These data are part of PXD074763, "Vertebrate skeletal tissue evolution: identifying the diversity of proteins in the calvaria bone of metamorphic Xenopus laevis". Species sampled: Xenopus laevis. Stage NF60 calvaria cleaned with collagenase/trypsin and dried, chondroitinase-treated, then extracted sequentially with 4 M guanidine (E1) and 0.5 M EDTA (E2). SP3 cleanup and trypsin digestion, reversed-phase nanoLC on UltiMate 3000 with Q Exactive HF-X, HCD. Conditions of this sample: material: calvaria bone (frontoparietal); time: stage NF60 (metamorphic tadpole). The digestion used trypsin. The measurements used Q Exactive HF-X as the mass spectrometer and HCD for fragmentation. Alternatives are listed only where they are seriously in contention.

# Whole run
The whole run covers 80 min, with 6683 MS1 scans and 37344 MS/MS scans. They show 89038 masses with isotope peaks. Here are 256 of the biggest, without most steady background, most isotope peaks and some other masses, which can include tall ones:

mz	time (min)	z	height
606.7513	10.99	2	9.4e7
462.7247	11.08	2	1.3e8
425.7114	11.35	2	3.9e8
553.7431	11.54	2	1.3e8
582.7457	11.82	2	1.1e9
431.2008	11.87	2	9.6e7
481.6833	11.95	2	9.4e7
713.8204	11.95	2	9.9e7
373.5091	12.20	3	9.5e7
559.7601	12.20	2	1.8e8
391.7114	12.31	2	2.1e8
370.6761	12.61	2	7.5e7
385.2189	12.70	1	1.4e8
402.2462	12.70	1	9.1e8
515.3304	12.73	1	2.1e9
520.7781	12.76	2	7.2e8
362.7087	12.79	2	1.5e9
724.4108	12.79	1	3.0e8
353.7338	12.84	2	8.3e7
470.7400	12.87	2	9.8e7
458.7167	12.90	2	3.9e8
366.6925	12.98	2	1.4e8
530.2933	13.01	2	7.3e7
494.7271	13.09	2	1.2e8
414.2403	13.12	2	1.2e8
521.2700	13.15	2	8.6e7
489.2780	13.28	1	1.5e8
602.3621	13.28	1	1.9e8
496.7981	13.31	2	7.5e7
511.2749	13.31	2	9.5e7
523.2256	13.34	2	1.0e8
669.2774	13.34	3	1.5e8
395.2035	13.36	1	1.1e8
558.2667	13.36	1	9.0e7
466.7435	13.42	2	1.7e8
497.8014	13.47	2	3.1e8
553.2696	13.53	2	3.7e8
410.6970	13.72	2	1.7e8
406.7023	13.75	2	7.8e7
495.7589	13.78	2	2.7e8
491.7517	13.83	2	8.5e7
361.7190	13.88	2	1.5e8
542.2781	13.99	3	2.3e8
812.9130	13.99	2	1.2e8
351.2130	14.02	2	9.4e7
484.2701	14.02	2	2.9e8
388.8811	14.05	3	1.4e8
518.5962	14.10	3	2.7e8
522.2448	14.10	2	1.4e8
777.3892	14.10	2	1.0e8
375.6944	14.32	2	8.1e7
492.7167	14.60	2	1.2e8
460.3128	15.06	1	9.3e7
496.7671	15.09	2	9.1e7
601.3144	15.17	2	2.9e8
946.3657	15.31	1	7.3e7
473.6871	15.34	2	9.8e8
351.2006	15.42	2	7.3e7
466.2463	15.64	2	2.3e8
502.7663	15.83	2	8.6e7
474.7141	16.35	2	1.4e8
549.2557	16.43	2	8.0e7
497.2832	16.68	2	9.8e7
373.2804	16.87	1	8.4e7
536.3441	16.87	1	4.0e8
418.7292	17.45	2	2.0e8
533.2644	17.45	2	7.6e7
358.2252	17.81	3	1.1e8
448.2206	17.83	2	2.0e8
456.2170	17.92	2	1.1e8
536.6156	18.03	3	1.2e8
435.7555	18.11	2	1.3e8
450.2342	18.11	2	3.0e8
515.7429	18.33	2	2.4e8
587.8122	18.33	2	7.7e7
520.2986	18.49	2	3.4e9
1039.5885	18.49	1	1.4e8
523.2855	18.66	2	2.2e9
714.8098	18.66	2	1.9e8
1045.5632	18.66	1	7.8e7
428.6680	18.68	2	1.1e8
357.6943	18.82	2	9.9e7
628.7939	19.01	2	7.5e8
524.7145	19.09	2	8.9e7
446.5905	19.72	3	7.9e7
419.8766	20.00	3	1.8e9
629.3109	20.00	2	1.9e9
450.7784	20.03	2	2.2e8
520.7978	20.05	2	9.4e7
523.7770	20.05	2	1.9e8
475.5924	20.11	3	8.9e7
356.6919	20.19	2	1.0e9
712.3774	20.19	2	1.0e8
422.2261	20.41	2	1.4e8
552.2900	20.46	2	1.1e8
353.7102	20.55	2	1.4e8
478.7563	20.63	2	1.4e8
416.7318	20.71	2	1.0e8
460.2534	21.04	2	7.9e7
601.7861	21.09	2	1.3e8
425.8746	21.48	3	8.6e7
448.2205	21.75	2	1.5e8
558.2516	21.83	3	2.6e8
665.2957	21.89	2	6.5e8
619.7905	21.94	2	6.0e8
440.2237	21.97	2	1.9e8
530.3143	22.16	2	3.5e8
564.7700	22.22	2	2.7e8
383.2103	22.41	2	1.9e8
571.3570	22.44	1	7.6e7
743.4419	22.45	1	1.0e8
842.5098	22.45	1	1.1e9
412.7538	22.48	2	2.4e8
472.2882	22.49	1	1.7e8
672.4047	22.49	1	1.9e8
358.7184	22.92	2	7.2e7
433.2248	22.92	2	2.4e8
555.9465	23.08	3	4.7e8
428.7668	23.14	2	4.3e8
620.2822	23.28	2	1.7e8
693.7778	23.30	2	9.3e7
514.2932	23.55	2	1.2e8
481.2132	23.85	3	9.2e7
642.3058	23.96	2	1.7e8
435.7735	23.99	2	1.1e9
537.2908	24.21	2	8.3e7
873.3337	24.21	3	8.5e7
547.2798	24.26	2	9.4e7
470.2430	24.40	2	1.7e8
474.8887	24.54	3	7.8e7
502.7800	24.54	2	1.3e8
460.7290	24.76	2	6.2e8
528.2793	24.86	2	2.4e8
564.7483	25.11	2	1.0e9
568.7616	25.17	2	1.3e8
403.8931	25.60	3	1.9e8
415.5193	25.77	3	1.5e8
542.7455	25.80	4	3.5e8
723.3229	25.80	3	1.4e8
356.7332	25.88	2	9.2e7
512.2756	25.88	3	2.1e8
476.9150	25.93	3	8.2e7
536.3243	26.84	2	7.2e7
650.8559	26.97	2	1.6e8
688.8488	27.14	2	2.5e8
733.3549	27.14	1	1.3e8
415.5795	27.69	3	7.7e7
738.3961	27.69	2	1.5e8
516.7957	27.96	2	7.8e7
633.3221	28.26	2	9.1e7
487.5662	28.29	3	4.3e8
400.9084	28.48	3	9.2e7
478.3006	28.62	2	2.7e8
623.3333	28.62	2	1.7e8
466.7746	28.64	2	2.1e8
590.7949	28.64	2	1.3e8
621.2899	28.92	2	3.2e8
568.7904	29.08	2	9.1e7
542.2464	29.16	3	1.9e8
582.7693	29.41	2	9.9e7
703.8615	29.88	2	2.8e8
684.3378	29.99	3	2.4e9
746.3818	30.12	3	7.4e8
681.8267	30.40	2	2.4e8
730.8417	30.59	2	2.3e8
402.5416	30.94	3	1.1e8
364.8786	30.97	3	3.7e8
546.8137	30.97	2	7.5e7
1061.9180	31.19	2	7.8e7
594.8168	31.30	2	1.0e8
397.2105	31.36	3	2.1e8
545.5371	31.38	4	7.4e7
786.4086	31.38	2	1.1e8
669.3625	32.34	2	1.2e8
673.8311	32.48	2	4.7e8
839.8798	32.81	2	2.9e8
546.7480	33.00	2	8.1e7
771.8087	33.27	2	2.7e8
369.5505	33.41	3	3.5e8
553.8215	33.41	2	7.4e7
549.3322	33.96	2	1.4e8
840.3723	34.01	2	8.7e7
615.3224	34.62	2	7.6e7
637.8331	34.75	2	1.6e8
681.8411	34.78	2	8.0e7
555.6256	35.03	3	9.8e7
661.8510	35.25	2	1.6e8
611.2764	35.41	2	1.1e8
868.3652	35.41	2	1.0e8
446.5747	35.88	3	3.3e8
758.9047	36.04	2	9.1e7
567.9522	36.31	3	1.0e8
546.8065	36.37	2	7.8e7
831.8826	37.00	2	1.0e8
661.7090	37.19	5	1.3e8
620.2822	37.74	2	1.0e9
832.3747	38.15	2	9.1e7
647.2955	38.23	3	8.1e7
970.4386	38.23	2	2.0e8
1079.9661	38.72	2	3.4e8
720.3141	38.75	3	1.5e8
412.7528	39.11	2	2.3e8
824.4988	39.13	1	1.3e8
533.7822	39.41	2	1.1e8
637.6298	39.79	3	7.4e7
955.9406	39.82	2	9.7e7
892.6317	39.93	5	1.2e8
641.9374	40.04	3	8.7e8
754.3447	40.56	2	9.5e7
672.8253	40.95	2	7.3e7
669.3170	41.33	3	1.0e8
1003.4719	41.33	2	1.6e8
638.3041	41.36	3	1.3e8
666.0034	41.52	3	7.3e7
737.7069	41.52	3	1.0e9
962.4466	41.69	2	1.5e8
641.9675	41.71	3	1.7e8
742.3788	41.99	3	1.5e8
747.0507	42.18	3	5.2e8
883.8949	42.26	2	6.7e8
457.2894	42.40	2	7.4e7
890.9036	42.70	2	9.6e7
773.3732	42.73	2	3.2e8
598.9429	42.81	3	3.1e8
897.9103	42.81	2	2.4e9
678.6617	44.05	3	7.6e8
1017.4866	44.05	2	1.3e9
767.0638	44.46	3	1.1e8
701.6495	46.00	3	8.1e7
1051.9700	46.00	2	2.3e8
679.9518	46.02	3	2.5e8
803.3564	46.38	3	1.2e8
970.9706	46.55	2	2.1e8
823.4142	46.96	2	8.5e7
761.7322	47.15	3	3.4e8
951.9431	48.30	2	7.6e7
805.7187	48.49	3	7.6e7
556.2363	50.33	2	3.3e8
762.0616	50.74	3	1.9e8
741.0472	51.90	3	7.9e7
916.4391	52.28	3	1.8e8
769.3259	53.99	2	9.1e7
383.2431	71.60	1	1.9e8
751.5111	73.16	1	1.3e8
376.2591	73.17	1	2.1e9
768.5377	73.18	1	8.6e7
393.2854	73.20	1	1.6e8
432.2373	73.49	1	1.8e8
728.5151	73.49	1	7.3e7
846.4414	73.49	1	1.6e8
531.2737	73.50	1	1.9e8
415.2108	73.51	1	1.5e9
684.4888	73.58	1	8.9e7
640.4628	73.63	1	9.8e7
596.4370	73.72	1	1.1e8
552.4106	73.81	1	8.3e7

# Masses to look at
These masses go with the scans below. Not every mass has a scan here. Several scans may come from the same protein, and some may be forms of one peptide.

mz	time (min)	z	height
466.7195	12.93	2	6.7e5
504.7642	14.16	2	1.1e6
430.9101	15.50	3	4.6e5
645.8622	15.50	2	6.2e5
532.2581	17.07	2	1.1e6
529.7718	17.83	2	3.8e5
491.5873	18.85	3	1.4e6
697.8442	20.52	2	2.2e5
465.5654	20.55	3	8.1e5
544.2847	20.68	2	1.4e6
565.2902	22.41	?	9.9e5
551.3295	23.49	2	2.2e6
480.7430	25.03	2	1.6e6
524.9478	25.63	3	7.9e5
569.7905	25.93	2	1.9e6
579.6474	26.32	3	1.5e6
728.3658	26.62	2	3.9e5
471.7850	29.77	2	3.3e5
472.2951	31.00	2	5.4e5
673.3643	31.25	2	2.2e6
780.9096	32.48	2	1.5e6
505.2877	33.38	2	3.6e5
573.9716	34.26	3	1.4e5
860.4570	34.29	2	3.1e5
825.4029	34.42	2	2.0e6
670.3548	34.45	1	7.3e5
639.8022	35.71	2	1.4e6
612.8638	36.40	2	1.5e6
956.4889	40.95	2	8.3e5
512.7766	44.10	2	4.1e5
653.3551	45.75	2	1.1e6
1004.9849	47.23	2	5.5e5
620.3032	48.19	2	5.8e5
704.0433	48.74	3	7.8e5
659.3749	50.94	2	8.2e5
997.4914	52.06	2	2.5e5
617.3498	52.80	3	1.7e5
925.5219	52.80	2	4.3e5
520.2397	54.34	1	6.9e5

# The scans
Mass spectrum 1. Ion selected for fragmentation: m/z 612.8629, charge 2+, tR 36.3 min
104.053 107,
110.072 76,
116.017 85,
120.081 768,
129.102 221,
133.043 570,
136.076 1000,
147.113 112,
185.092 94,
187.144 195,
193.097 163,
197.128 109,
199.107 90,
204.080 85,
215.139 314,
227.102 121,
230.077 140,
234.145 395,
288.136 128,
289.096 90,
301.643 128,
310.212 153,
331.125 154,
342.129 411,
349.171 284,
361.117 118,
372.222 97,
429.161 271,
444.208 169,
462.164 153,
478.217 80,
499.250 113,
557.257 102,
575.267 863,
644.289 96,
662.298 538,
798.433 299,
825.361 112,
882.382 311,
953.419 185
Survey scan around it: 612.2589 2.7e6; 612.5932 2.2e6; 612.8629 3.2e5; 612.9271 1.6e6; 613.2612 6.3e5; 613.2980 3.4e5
Ranked matches:
* ITIVPTIDGPAK, 0.90
What each peak is: 129.102 y1-H2O; 147.113 y1; 187.144 a2; 197.128 b2-H2O; 215.139 b2; 310.212 b3-H2O; 372.222 y4; 798.433 y8
Probably mixed in: ITDNMFC[Carbamidomethyl]AGYSPEDSK, 3+, precursor 612.26. Ions: 234.145 y2; 349.171 y3; 444.208 b4; 478.217 y4; 575.267 y5; 662.298 y6; 825.361 y7; 882.382 y8; 953.419 y9

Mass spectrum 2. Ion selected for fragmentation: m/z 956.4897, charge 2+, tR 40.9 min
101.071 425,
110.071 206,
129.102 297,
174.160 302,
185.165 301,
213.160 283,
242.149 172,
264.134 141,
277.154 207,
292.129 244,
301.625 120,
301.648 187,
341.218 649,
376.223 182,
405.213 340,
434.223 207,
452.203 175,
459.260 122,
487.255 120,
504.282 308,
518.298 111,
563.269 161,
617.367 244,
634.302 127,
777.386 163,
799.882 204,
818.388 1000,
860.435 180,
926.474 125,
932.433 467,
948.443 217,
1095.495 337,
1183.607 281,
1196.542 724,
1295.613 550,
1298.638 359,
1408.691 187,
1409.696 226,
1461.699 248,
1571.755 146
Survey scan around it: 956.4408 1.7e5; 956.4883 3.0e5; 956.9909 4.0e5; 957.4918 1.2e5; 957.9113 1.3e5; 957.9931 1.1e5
Ranked matches:
* VLQYLVTYNPSAEGETK, 0.99
What each peak is: 101.071 imm Q; 129.102 y1-H2O; 185.165 a2; 213.160 b2; 242.149 int LQ; 264.134 int QY-CO; 277.154 int YL; 292.129 int QY; 341.218 b3; 376.223 int YLV; 405.213 int LQY; 434.223 y4; 487.255 b4-NH3; 504.282 b4; 518.298 int LQYL; 563.269 y5; 617.367 b5; 634.302 y6; 777.386 y14-H2O^2; 818.388 y8; 932.433 y9; 1095.495 y10; 1196.542 y11; 1295.613 y12; 1408.691 y13; 1409.696 y13 iso1; 1571.755 y14
Probably mixed in: QWHYDGLSPSYLYQR, 2+, precursor 956.95. Ions: 452.203 b3; 926.474 y7; 1183.607 y10; 1298.638 y11; 1461.699 y12

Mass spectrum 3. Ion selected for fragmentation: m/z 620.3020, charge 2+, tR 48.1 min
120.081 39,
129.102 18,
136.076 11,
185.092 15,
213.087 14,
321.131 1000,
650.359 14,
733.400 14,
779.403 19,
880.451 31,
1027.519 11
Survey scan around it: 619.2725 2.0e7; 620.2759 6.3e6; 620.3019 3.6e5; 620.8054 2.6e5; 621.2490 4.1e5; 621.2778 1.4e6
Ranked matches:
* DPFTEFTLNR, 0.90
What each peak is: 120.081 imm F; 185.092 a2; 213.087 b2; 650.359 y5; 779.403 y6; 880.451 y7; 1027.519 y8

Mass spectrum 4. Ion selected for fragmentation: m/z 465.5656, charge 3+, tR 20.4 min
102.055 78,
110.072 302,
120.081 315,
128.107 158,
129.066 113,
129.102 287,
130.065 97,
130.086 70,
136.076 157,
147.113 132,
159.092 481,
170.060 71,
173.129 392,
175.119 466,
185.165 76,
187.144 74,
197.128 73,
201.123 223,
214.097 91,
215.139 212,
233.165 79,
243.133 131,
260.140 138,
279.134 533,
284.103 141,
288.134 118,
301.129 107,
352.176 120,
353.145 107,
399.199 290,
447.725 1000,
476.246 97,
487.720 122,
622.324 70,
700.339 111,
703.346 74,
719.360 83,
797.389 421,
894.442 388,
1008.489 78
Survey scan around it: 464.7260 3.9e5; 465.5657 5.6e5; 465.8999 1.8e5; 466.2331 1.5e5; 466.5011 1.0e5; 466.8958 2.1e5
Ranked matches:
* VTWNPPSHSVDR, 0.99
What each peak is: 110.072 imm H; 159.092 imm W; 173.129 a2; 175.119 y1; 201.123 b2; 260.140 int TW-CO; 288.134 int TW; 301.129 int WN; 399.199 y7^2; 447.725 y8^2; 476.246 y4; 700.339 y6; 797.389 y7; 894.442 y8; 1008.489 y9

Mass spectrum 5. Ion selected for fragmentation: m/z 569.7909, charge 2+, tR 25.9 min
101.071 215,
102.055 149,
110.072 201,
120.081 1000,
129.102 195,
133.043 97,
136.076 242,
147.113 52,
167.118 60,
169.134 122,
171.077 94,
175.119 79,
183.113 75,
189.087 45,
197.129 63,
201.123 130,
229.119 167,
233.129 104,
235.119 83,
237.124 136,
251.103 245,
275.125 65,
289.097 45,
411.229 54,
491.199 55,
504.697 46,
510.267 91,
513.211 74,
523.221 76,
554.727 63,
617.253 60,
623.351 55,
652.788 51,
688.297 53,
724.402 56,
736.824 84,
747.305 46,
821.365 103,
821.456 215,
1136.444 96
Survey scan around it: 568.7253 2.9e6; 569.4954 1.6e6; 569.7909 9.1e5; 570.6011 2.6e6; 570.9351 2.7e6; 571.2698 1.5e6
Ranked matches:
* TSEPTISTFR, 0.99
What each peak is: 102.055 imm E; 120.081 imm F; 171.077 b2-H2O; 175.119 y1; 189.087 b2; 411.229 y7^2; 510.267 y4; 623.351 y5; 724.402 y6; 821.456 y7

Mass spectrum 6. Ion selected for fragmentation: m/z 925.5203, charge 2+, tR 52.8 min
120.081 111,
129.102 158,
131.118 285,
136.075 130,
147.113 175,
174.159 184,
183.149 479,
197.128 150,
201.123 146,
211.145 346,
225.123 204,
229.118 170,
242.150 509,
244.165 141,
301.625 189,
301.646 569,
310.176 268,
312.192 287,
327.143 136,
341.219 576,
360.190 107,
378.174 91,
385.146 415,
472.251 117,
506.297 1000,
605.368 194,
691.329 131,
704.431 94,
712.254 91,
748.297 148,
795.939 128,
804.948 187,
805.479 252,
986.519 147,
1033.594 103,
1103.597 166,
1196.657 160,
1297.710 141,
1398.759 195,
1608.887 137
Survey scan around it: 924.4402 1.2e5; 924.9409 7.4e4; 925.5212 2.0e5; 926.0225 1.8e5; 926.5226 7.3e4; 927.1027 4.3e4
Ranked matches:
* LQPLTTYDITVVPVYK, 0.99
What each peak is: 129.102 y1-H2O; 136.075 imm Y; 147.113 y1; 183.149 int PL-CO; 197.128 int VP; 201.123 int TV; 211.145 int PL; 225.123 b2-NH3; 229.118 int DI; 242.150 b2; 310.176 y2; 312.192 int PLT; 360.190 int PVY; 506.297 y4; 605.368 y5; 691.329 int PLTTYD; 704.431 y6; 795.939 y14-H2O^2; 804.948 y14^2; 805.479 y7; 1033.594 y9; 1196.657 y10; 1297.710 y11; 1398.759 y12; 1608.887 y14

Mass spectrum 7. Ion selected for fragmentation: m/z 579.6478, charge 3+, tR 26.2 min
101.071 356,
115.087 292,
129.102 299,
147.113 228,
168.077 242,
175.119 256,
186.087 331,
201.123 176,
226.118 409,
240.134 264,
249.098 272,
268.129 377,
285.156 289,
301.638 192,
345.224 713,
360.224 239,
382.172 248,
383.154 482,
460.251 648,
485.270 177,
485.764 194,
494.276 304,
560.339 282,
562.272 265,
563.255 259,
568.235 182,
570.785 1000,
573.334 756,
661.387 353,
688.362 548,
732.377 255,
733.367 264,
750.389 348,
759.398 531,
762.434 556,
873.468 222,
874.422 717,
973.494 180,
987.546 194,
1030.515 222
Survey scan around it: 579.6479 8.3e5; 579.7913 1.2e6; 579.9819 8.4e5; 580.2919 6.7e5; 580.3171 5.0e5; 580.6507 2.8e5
Ranked matches:
* QHSLNLGPQTTSINVK, 0.90
What each peak is: 101.071 a1; 129.102 y1-H2O; 147.113 y1; 168.077 b3-H2O^2; 249.098 b2-NH3; 285.156 int NLG; 360.224 y3; 485.270 y9-H2O^2; 485.764 y9-NH3^2; 494.276 y9^2; 560.339 y5; 562.272 b5-H2O; 563.255 b5-NH3; 661.387 y6; 732.377 b7-H2O; 733.367 b7-NH3; 750.389 b7; 762.434 y7; 873.468 y8-NH3; 987.546 y9

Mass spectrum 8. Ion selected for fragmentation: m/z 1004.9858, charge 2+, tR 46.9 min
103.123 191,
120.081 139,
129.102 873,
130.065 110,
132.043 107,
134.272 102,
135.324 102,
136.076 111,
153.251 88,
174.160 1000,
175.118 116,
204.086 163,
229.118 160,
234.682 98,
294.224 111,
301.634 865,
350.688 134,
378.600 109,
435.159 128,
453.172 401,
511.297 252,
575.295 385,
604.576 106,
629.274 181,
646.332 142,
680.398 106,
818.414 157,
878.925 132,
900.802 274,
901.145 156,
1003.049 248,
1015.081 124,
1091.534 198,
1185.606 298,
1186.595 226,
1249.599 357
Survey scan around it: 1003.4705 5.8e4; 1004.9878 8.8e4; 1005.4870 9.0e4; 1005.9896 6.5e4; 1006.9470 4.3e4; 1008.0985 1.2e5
Ranked matches:
* DITDTTIGTSWTAAPGM[Oxidation]VR, 0.85
What each peak is: 175.118 y1; 229.118 b2; 511.297 y5-CH4SO; 575.295 y5; 629.274 b6-H2O; 646.332 y6; 818.414 y8; 1091.534 y10; 1249.599 y12

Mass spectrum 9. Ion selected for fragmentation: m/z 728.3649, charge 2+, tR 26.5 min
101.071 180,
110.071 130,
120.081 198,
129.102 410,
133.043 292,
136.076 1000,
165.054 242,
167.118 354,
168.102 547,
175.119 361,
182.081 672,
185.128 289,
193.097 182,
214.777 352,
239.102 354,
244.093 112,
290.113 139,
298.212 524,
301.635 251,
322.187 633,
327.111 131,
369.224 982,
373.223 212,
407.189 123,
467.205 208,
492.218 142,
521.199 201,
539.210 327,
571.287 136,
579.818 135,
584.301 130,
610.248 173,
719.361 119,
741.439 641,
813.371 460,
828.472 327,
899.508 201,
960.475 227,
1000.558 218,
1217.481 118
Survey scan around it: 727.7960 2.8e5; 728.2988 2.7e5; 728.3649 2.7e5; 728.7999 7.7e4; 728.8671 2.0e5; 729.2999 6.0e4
Ranked matches:
* [Gln->pyro-Glu]-QGEGTTASPFKPPR, 0.99
What each peak is: 101.071 imm Q; 120.081 imm F; 175.119 y1; 244.093 int GEG; 369.224 y3; 373.223 int PFK; 539.210 b6-H2O; 579.818 y11^2; 610.248 b7-H2O; 719.361 parent-H2O^2; 741.439 y6; 828.472 y7; 899.508 y8; 1000.558 y9

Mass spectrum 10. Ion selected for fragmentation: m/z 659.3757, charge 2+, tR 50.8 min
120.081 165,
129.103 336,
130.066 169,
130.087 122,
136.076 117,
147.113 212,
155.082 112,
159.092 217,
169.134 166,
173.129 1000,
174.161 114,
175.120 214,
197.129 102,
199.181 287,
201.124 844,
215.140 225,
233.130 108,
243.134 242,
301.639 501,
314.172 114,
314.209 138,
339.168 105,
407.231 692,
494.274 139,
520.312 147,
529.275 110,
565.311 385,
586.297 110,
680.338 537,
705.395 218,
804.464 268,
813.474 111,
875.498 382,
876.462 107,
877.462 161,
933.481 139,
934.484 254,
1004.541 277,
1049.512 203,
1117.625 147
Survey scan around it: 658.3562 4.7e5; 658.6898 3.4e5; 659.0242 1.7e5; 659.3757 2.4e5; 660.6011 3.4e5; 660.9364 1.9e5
Ranked matches:
* SLLEAVANLPYK, 0.99
What each peak is: 129.103 y1-H2O; 130.087 y1-NH3; 136.076 imm Y; 147.113 y1; 173.129 a2; 201.124 b2; 215.140 int LE-CO; 243.134 int LE; 314.172 int LEA; 314.209 b3; 407.231 y3; 520.312 y4; 705.395 y6; 804.464 y7; 875.498 y8; 1004.541 y9; 1117.625 y10
Probably mixed in: LIKDVWGIDGPVDAAFTR, 3+, precursor 658.36. Ions: 175.120 y1; 494.274 y4; 565.311 y5; 680.338 y6; 876.462 y8; 933.481 y9

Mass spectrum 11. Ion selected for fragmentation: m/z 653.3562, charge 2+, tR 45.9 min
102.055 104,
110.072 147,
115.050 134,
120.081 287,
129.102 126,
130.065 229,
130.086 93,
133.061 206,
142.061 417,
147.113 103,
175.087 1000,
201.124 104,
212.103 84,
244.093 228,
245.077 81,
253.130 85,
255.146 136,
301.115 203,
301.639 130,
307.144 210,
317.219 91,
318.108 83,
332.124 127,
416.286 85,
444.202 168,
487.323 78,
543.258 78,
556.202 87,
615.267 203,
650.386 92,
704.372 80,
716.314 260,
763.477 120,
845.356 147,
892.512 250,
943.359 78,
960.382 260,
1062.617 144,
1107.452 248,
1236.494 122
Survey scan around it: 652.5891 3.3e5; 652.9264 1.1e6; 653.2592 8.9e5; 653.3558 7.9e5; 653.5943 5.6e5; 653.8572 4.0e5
Ranked matches:
* DQGIELYAVGIK, 0.99
What each peak is: 102.055 imm E; 129.102 y1-H2O; 130.086 y1-NH3; 147.113 y1; 244.093 b2; 301.115 b3; 317.219 y3; 416.286 y4; 487.323 y5; 650.386 y6; 763.477 y7; 892.512 y8; 1062.617 y10

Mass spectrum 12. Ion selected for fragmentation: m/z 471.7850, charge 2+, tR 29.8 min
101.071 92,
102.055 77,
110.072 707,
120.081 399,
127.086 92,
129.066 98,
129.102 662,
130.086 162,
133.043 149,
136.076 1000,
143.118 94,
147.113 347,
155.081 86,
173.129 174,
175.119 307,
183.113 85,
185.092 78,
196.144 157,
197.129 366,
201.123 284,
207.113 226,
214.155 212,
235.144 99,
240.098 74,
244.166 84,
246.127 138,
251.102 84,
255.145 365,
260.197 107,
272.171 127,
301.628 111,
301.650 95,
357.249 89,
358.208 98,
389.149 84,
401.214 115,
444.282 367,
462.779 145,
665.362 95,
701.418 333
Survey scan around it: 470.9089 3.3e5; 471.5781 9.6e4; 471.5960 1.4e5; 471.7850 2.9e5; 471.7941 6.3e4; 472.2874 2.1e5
Ranked matches:
* QIGSLPSLK, 0.85
What each peak is: 101.071 a1; 129.102 y1-H2O; 130.086 y1-NH3; 147.113 y1; 214.155 a2; 260.197 y2; 444.282 y4; 462.779 parent-H2O^2; 665.362 b7-H2O; 701.418 y7

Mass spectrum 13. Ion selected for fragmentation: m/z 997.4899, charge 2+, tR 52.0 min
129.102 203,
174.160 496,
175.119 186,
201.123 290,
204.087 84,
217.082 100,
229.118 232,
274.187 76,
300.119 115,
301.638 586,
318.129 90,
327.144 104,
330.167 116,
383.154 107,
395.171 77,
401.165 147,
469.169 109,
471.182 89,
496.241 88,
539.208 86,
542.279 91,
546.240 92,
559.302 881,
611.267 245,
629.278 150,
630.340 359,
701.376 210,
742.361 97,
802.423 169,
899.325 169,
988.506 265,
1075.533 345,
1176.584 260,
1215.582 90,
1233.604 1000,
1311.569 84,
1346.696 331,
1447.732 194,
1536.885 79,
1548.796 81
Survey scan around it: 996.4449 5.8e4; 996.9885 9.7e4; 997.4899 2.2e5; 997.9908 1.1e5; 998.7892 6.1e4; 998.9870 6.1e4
Ranked matches:
* DITDTTIGTSWTAAPGMVR isolated at M+1, 0.99
What each peak is: 175.119 y1; 201.123 a2; 217.082 int TD; 229.118 b2; 274.187 y2; 300.119 int TDT-H2O; 318.129 int TDT; 330.167 b3; 542.279 y5-NH3; 546.240 b5; 559.302 y5; 629.278 b6-H2O; 630.340 y6; 701.376 y7; 742.361 b7-H2O; 802.423 y8; 988.506 y9; 1075.533 y10; 1176.584 y11; 1233.604 y12; 1346.696 y13; 1447.732 y14; 1548.796 y15

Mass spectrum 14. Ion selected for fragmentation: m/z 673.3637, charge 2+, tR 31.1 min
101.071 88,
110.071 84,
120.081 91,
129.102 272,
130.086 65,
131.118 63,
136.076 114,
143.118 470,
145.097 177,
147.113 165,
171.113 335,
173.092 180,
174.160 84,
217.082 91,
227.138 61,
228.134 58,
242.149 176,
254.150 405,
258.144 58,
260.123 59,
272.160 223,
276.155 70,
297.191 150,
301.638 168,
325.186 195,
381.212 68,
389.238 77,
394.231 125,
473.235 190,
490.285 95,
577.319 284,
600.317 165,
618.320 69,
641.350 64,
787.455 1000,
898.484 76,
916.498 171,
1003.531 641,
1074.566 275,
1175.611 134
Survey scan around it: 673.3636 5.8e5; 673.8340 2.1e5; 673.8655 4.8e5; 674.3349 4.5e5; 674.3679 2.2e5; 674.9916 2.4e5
Ranked matches:
* GLTASEPISTLEK, 0.99
What each peak is: 129.102 y1-H2O; 130.086 y1-NH3; 143.118 a2; 145.097 int TA-CO; 147.113 y1; 171.113 b2; 173.092 int TA; 217.082 int SE; 254.150 b3-H2O; 258.144 y2-H2O; 260.123 int TAS; 272.160 b3; 276.155 y2; 325.186 b4-H2O; 389.238 y3; 394.231 y7^2; 490.285 y4; 577.319 y5; 641.350 int PISTLE; 787.455 y7; 898.484 y8-H2O; 916.498 y8; 1003.531 y9; 1074.566 y10; 1175.611 y11

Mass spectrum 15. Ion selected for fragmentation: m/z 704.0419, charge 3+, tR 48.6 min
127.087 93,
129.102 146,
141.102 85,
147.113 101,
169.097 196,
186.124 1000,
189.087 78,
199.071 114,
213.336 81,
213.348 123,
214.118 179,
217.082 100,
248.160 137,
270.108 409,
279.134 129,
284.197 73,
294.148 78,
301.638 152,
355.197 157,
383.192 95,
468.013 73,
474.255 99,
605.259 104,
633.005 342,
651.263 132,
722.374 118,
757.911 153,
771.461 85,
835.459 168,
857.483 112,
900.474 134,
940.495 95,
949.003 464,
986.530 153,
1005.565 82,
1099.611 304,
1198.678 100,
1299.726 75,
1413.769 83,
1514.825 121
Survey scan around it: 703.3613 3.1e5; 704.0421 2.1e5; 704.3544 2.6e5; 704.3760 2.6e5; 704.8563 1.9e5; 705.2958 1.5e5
Ranked matches:
* NVPGDITNTVLENLRPETK, 0.99
What each peak is: 129.102 y1-H2O; 147.113 y1; 186.124 a2; 214.118 b2; 248.160 y2; 270.108 int PGD; 294.148 b3-NH3; 383.192 int PGDI; 474.255 y4; 633.005 y17^3; 757.911 y13^2; 857.483 y7; 900.474 y16^2; 940.495 y17-NH3^2; 949.003 y17^2; 986.530 y8; 1099.611 y9; 1198.678 y10; 1299.726 y11; 1413.769 y12; 1514.825 y13

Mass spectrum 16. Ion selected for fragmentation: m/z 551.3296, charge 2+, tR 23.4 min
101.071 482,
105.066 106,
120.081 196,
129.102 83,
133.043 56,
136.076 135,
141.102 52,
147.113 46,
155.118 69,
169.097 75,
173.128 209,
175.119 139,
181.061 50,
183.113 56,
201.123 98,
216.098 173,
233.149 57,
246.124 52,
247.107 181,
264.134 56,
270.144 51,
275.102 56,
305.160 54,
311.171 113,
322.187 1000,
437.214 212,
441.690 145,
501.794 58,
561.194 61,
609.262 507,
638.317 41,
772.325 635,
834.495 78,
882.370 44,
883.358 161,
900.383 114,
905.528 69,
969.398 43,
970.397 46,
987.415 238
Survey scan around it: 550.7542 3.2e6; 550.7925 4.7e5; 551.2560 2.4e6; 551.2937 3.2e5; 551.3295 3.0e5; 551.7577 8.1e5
Ranked matches:
* VPATVSSTVLK, 0.80
What each peak is: 129.102 y1-H2O; 147.113 y1; 501.794 y10^2; 834.495 y8; 905.528 y9

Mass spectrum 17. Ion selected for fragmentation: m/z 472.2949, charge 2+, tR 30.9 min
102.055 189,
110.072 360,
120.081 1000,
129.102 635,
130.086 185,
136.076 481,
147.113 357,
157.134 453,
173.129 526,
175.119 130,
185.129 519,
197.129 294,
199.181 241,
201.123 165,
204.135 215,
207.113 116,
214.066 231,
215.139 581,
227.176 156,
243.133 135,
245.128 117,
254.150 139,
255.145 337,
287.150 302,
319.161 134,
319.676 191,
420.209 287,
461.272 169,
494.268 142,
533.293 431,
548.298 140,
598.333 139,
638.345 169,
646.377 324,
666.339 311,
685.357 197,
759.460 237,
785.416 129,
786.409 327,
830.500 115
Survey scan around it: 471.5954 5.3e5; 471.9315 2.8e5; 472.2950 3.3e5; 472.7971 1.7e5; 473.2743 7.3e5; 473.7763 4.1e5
Ranked matches:
* IAIIITDGK, 0.99
What each peak is: 129.102 y1-H2O; 130.086 y1-NH3; 147.113 y1; 157.134 a2; 185.129 b2; 204.135 y2; 319.161 y3; 420.209 y4; 533.293 y5; 646.377 y6; 759.460 y7; 830.500 y8

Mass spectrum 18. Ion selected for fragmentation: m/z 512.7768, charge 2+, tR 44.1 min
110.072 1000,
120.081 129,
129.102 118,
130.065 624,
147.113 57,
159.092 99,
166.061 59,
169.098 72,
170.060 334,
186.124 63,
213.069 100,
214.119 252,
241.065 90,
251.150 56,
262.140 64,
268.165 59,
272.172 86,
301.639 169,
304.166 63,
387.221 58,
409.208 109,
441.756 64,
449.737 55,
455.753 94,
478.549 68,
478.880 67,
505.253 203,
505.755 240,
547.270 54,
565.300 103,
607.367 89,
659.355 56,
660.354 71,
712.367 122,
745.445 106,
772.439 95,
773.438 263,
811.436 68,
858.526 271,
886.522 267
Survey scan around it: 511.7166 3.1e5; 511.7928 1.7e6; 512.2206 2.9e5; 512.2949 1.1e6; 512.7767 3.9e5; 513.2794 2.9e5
Ranked matches:
* VNVFGVFDK, 0.99
What each peak is: 120.081 imm F; 129.102 y1-H2O; 147.113 y1; 186.124 a2; 214.119 b2; 262.140 y2; 409.208 y3; 565.300 y5; 712.367 y6; 811.436 y7

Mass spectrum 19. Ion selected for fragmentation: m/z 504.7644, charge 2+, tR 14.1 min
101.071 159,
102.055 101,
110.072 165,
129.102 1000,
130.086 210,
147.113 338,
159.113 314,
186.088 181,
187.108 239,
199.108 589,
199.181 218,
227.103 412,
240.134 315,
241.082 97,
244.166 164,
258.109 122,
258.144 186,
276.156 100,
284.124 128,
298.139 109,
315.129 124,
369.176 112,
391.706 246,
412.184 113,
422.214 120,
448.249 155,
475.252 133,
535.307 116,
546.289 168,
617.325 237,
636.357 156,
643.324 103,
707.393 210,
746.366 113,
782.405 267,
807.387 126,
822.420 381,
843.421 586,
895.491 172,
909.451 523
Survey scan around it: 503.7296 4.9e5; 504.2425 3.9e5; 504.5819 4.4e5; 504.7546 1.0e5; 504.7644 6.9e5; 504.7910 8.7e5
Ranked matches:
* VSDATTSSLK, 0.99
What each peak is: 129.102 y1-H2O; 130.086 y1-NH3; 147.113 y1; 159.113 a2; 187.108 b2; 284.124 b3-H2O; 535.307 y5; 636.357 y6; 707.393 y7; 822.420 y8; 909.451 y9

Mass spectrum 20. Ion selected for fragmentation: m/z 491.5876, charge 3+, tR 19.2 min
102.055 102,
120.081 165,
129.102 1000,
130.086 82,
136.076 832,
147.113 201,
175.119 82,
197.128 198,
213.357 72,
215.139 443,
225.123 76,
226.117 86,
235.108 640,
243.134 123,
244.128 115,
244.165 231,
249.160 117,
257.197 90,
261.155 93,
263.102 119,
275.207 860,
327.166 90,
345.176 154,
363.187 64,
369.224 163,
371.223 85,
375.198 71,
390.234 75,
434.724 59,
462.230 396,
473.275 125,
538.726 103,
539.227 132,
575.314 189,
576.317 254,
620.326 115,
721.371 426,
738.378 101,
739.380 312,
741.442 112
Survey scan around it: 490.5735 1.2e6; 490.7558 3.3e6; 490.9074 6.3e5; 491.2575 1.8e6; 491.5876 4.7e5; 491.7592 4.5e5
Compared with scan 9, this peptide measures about 17.03 Da heavier. Recurring here: scan 9's y1, y3 and y6.
Ranked matches:
* QGEGTTASPFKPPR, 0.90
What each peak is: 102.055 imm E; 120.081 imm F; 175.119 y1; 249.160 y4^2; 369.224 y3; 371.223 y6^2; 741.442 y6

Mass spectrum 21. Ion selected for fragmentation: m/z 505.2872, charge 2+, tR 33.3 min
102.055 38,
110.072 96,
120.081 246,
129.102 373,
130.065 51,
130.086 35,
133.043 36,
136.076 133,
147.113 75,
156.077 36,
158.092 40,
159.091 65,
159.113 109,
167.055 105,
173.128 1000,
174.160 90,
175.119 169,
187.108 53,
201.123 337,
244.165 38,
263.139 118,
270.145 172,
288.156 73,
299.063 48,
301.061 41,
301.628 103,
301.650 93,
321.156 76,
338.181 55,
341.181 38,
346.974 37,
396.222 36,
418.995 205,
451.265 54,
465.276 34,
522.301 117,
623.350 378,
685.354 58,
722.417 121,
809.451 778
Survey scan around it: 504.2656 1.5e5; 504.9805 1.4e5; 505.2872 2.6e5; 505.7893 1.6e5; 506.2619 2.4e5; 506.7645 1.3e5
Ranked matches:
* SLSVTALYR, 0.99
What each peak is: 136.076 imm Y; 158.092 y1-NH3; 159.113 int SV-CO; 173.128 a2; 175.119 y1; 187.108 int SV; 201.123 b2; 270.145 b3-H2O; 288.156 b3; 321.156 y2-NH3; 338.181 y2; 396.222 y7-H2O^2; 451.265 y3; 522.301 y4; 623.350 y5; 722.417 y6; 809.451 y7

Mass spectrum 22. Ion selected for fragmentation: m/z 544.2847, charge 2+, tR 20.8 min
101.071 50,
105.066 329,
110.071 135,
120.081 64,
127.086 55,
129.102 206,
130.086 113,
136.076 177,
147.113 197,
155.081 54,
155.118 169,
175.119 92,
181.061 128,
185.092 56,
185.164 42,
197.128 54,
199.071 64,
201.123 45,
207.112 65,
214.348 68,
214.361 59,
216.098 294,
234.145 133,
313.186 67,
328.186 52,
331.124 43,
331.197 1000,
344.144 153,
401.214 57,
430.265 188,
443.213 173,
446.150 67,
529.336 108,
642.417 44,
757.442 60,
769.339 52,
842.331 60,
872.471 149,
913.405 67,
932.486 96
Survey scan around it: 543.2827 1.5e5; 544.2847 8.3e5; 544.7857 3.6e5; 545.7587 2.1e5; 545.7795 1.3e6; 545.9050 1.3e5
Ranked matches:
* SQDDIVVPSK, 0.99
What each peak is: 101.071 imm Q; 129.102 y1-H2O; 130.086 y1-NH3; 147.113 y1; 185.092 int PS; 197.128 int VP; 199.071 b2-NH3; 216.098 b2; 234.145 y2; 313.186 y3-H2O; 328.186 int DIV; 331.124 b3; 331.197 y3; 344.144 int DDI; 430.265 y4; 443.213 int DDIV; 446.150 b4; 529.336 y5; 642.417 y6; 757.442 y7; 872.471 y8

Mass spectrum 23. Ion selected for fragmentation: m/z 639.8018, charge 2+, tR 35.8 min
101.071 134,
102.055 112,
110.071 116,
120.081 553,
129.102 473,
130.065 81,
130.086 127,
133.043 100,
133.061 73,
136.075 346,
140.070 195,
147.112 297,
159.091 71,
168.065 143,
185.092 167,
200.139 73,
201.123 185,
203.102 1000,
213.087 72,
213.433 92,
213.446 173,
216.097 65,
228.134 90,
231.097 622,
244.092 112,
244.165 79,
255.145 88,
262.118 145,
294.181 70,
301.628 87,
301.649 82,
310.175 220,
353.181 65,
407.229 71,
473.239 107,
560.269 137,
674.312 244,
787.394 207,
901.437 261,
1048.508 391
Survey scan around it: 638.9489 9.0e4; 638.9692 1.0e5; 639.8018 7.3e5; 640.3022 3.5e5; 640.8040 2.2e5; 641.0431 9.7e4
Ranked matches:
* TEFNLNSYYK, 0.99
What each peak is: 102.055 imm E; 120.081 imm F; 129.102 y1-H2O; 130.086 y1-NH3; 136.075 imm Y; 147.112 y1; 200.139 int NL-CO; 203.102 a2; 213.087 b2-H2O; 228.134 int NL; 231.097 b2; 262.118 int FN; 310.175 y2; 473.239 y3; 560.269 y4; 674.312 y5; 787.394 y6; 901.437 y7; 1048.508 y8

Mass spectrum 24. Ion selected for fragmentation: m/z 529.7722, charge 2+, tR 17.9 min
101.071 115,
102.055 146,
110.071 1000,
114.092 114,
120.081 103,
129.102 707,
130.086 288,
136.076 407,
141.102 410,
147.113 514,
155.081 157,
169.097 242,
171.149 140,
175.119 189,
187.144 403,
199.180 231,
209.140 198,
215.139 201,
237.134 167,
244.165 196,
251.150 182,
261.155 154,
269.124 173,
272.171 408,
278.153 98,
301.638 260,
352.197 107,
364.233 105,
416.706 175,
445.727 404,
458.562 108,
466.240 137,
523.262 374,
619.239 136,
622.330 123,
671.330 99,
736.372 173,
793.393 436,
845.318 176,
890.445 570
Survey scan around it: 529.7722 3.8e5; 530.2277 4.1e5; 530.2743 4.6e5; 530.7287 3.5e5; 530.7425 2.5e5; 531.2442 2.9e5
Ranked matches:
* PAPGNVANYR, 0.99
What each peak is: 136.076 imm Y; 141.102 a2; 169.097 b2; 175.119 y1; 269.124 int PGN; 445.727 y8^2; 523.262 y4; 622.330 y5; 736.372 y6; 793.393 y7; 890.445 y8

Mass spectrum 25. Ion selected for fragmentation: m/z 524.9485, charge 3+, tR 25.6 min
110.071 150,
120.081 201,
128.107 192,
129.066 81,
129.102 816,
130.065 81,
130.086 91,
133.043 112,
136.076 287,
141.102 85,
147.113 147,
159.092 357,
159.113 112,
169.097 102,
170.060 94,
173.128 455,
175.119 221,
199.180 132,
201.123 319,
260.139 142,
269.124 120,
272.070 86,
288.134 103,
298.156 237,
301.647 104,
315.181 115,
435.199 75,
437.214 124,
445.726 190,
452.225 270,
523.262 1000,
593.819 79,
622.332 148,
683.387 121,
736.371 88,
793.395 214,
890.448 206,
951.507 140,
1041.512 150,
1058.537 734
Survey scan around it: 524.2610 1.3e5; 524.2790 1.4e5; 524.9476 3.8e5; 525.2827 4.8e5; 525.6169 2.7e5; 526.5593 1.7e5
Relative to scan 24, the neutral mass is about 514.29 Da heavier. The peaks in common include scan 24's y1, y4, y5, y6, y7, y8 and y8^2. Shifted by that mass: that scan's b2 to 683.387 (b6 here).
Ranked matches:
* VTWKPAPGNVANYR, 0.99
What each peak is: 136.076 imm Y; 141.102 int PA-CO; 159.092 imm W; 169.097 int PA; 173.128 a2; 175.119 y1; 201.123 b2; 260.139 int TW-CO; 269.124 int PGN; 288.134 int TW; 315.181 int WK; 435.199 y3-NH3; 437.214 y8-NH3^2; 445.726 y8^2; 452.225 y3; 523.262 y4; 593.819 y11^2; 622.332 y5; 683.387 b6; 736.371 y6; 793.395 y7; 890.448 y8; 951.507 b9; 1041.512 y10-NH3; 1058.537 y10

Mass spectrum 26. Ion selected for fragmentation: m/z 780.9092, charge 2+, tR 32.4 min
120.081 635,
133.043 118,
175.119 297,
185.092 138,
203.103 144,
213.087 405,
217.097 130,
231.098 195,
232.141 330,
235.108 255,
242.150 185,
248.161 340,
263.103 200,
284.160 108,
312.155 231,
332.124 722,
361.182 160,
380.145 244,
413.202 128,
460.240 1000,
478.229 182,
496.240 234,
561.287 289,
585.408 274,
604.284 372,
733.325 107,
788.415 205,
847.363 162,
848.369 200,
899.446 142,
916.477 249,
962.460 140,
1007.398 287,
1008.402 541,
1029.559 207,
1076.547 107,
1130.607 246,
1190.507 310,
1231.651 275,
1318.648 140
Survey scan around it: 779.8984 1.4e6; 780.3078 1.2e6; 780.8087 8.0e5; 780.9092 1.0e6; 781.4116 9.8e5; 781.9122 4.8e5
Ranked matches:
* ETVTTLQNLTPDTK, 0.99
What each peak is: 203.103 a2; 213.087 b2-H2O; 231.098 b2; 248.161 y2; 312.155 b3-H2O; 413.202 b4-H2O; 460.240 y4; 561.287 y5; 788.415 y7; 899.446 y8-NH3; 916.477 y8; 1029.559 y9; 1130.607 y10; 1231.651 y11

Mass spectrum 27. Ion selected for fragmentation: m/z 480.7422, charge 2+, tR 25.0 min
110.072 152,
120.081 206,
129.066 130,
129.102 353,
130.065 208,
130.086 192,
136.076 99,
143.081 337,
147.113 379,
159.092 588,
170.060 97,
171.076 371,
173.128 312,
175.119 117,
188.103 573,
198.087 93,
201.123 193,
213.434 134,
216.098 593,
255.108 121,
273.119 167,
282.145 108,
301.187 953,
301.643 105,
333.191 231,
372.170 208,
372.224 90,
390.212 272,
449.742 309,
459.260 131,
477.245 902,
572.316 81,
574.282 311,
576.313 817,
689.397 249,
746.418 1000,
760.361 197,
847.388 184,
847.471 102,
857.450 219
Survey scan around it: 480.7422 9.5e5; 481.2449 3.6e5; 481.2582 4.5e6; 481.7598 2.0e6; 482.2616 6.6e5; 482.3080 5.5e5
Ranked matches:
* LSWDSAPGK, 0.99
What each peak is: 129.102 y1-H2O; 130.086 y1-NH3; 147.113 y1; 159.092 imm W; 173.128 a2; 201.123 b2; 301.187 y3; 372.170 y7-NH3^2; 372.224 y4; 459.260 y5; 574.282 y6; 760.361 y7; 847.388 y8

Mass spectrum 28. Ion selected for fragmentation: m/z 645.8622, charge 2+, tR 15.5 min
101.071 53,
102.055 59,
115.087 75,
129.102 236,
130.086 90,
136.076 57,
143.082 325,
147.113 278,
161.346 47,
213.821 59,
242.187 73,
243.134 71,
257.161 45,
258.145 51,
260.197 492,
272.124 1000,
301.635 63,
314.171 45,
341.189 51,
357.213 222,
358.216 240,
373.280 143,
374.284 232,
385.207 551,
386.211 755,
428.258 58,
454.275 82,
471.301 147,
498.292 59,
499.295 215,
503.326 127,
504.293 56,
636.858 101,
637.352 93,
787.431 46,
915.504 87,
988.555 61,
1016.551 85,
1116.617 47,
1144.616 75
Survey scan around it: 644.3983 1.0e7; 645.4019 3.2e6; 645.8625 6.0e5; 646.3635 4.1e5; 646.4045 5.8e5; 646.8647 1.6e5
Ranked matches:
* IAYRPVTGGTQK, 0.90
What each peak is: 101.071 imm Q; 129.102 y1-H2O; 130.086 y1-NH3; 136.076 imm Y; 147.113 y1; 257.161 y2-H2O; 258.145 y2-NH3; 454.275 int RPVT; 504.293 b4; 636.858 parent-H2O^2; 637.352 parent-NH3^2; 787.431 y8; 915.504 b9; 988.555 a10; 1016.551 b10; 1116.617 a11; 1144.616 b11

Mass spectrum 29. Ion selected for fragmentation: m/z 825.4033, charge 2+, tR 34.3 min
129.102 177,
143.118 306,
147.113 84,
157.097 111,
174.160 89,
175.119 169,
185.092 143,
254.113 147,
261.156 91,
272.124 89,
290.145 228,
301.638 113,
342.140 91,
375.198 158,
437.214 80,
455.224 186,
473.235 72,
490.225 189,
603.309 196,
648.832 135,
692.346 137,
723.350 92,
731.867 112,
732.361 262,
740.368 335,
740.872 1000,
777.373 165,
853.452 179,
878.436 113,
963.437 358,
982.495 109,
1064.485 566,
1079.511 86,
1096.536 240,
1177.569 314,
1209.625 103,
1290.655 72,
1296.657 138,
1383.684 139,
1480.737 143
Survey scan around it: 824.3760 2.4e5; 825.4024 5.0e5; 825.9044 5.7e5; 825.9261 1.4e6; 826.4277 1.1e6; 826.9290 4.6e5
Ranked matches:
* SGAGSLLTGEGTTLDDR, 0.90
What each peak is: 175.119 y1; 290.145 y2; 342.140 b5-H2O; 455.224 b6-H2O; 473.235 b6; 777.373 y7; 963.437 y9; 1064.485 y10; 1177.569 y11; 1290.655 y12
Probably mixed in: GLPSSLNELHLDNNK, 2+, precursor 825.93. Ions: 147.113 y1; 261.156 y2; 375.198 y3; 490.225 y4; 603.309 y5; 740.368 y6; 853.452 y7; 982.495 y8; 1096.536 y9; 1209.625 y10; 1296.657 y11; 1383.684 y12; 1480.737 y13

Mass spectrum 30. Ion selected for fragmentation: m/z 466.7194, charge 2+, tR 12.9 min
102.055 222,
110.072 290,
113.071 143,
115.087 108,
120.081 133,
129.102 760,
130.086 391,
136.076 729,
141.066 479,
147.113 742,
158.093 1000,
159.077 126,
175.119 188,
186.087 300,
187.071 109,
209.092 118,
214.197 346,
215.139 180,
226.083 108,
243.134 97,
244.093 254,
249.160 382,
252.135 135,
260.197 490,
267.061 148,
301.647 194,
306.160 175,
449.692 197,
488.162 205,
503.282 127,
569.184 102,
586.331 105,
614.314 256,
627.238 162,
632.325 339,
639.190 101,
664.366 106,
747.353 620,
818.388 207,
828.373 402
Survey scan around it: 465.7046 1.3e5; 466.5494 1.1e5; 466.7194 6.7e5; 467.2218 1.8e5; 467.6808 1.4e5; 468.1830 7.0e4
Ranked matches:
* NADENELK, 0.95
What each peak is: 102.055 imm E; 129.102 y1-H2O; 130.086 y1-NH3; 147.113 y1; 158.093 a2; 186.087 b2; 260.197 y2; 488.162 int DENE; 503.282 y4; 614.314 y5-H2O; 632.325 y5; 747.353 y6; 818.388 y7

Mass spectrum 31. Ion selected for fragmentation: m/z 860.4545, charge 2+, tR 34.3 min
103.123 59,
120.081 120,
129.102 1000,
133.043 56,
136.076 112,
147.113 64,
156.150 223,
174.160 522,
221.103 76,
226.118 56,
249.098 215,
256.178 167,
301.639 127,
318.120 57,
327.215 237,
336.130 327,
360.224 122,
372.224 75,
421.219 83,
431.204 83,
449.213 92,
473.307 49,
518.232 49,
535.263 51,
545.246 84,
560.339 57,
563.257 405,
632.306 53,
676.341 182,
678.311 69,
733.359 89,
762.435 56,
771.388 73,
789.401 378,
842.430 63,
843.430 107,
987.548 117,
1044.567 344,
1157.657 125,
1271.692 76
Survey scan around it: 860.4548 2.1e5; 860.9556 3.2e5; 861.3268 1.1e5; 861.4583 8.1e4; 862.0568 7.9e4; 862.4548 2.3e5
Against scan 7, the neutral mass is about 17.03 Da lighter. The peaks in common include scan 7's y1, y3, y5, y7 and y9. Shifted by that mass: that scan's b7 to 733.359.
Ranked matches:
* [Gln->pyro-Glu]-QHSLNLGPQTTSINVK, 0.99
What each peak is: 129.102 y1-H2O; 147.113 y1; 221.103 a2; 226.118 int PQ; 249.098 b2; 318.120 b3-H2O; 336.130 b3; 360.224 y3; 421.219 a4; 431.204 b4-H2O; 449.213 b4; 473.307 y4; 535.263 a5; 545.246 b5-H2O; 560.339 y5; 563.257 b5; 676.341 b6; 733.359 b7; 762.435 y7; 987.548 y9; 1044.567 y10; 1157.657 y11; 1271.692 y12

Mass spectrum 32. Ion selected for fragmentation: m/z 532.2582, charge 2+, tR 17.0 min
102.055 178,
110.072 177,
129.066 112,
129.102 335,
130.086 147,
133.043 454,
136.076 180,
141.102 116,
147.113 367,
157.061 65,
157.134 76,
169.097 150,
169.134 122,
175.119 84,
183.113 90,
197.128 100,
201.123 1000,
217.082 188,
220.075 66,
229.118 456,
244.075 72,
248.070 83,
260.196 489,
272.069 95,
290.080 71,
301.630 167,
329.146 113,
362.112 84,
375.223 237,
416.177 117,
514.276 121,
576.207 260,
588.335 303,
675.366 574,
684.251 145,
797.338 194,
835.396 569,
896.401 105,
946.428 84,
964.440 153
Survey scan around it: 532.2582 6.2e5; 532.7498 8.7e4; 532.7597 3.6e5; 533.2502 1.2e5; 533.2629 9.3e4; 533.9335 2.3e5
Ranked matches:
* VEC[Carbamidomethyl]SGGVDIK, 0.99
What each peak is: 102.055 imm E; 129.102 y1-H2O; 130.086 y1-NH3; 133.043 imm C(cam); 147.113 y1; 201.123 a2; 220.075 int C[Carbamidomethyl]S-CO; 229.118 b2; 248.070 int C[Carbamidomethyl]S; 260.196 y2; 272.069 int EC[Carbamidomethyl]-H2O; 290.080 int EC[Carbamidomethyl]; 329.146 int GGVD; 362.112 int C[Carbamidomethyl]SGG; 375.223 y3; 588.335 y6; 675.366 y7; 835.396 y8; 946.428 y9-H2O; 964.440 y9

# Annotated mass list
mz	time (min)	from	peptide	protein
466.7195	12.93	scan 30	NADENELK	col12a1.S
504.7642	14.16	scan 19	VSDATTSSLK	col12a1.S
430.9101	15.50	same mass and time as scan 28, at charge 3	IAYRPVTGGTQK	col12a1.S
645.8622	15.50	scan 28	IAYRPVTGGTQK	col12a1.S
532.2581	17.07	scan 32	VEC[Carbamidomethyl]SGGVDIK	col12a1.S
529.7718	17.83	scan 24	PAPGNVANYR	col12a1.S
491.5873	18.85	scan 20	QGEGTTASPFKPPR	col12a1.S
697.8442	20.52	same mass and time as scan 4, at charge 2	VTWNPPSHSVDR	col12a1.S
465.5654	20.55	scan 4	VTWNPPSHSVDR	col12a1.S
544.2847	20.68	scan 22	SQDDIVVPSK	col12a1.S
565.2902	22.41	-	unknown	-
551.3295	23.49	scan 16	VPATVSSTVLK (uncertain)	col12a1.S, if the peptide is right
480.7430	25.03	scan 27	LSWDSAPGK	col12a1.S
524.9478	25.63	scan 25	VTWKPAPGNVANYR	col12a1.S
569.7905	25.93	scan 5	TSEPTISTFR	col12a1.S
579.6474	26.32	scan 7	QHSLNLGPQTTSINVK	col12a1.S
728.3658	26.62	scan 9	[Gln->pyro-Glu]-QGEGTTASPFKPPR	col12a1.S
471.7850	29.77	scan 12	QIGSLPSLK	a variant or close relative of col12a1.S
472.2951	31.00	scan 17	IAIIITDGK	col12a1.S
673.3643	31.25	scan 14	GLTASEPISTLEK	col12a1.S
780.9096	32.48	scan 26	ETVTTLQNLTPDTK	col12a1.S
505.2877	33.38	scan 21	SLSVTALYR	col12a1.S
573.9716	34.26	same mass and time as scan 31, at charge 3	[Gln->pyro-Glu]-QHSLNLGPQTTSINVK	col12a1.S
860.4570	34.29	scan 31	[Gln->pyro-Glu]-QHSLNLGPQTTSINVK	col12a1.S
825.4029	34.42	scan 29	SGAGSLLTGEGTTLDDR	col12a1.S
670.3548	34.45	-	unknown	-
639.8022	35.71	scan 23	TEFNLNSYYK	col12a1.S
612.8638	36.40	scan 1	ITIVPTIDGPAK	col12a1.S
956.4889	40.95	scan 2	VLQYLVTYNPSAEGETK	col12a1.S
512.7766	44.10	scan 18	VNVFGVFDK	col12a1.S
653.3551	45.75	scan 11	DQGIELYAVGIK	col12a1.S
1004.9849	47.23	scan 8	DITDTTIGTSWTAAPGM[Oxidation]VR	col12a1.S
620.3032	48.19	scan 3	DPFTEFTLNR	col12a1.S
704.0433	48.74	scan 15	NVPGDITNTVLENLRPETK	col12a1.S
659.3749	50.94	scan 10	SLLEAVANLPYK	col12a1.S
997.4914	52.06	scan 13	DITDTTIGTSWTAAPGMVR isolated at M+1	col12a1.S
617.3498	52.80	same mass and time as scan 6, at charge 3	LQPLTTYDITVVPVYK	col12a1.S
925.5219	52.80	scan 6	LQPLTTYDITVVPVYK	col12a1.S
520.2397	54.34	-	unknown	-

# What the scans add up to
- Scans 1, 2, 3, 4, 5, 6, 7, 8, 9, 10, 11, 12, 13, 14, 15, 17, 18, 19, 20, 21, 22, 23, 24, 25, 26, 27, 28, 29, 30, 31 and 32: 28 peptides of Collagen alpha-1(XII) chain (col12a1.S, A0A8J1KTG3) or of its close relatives. Scan 16 may belong here too.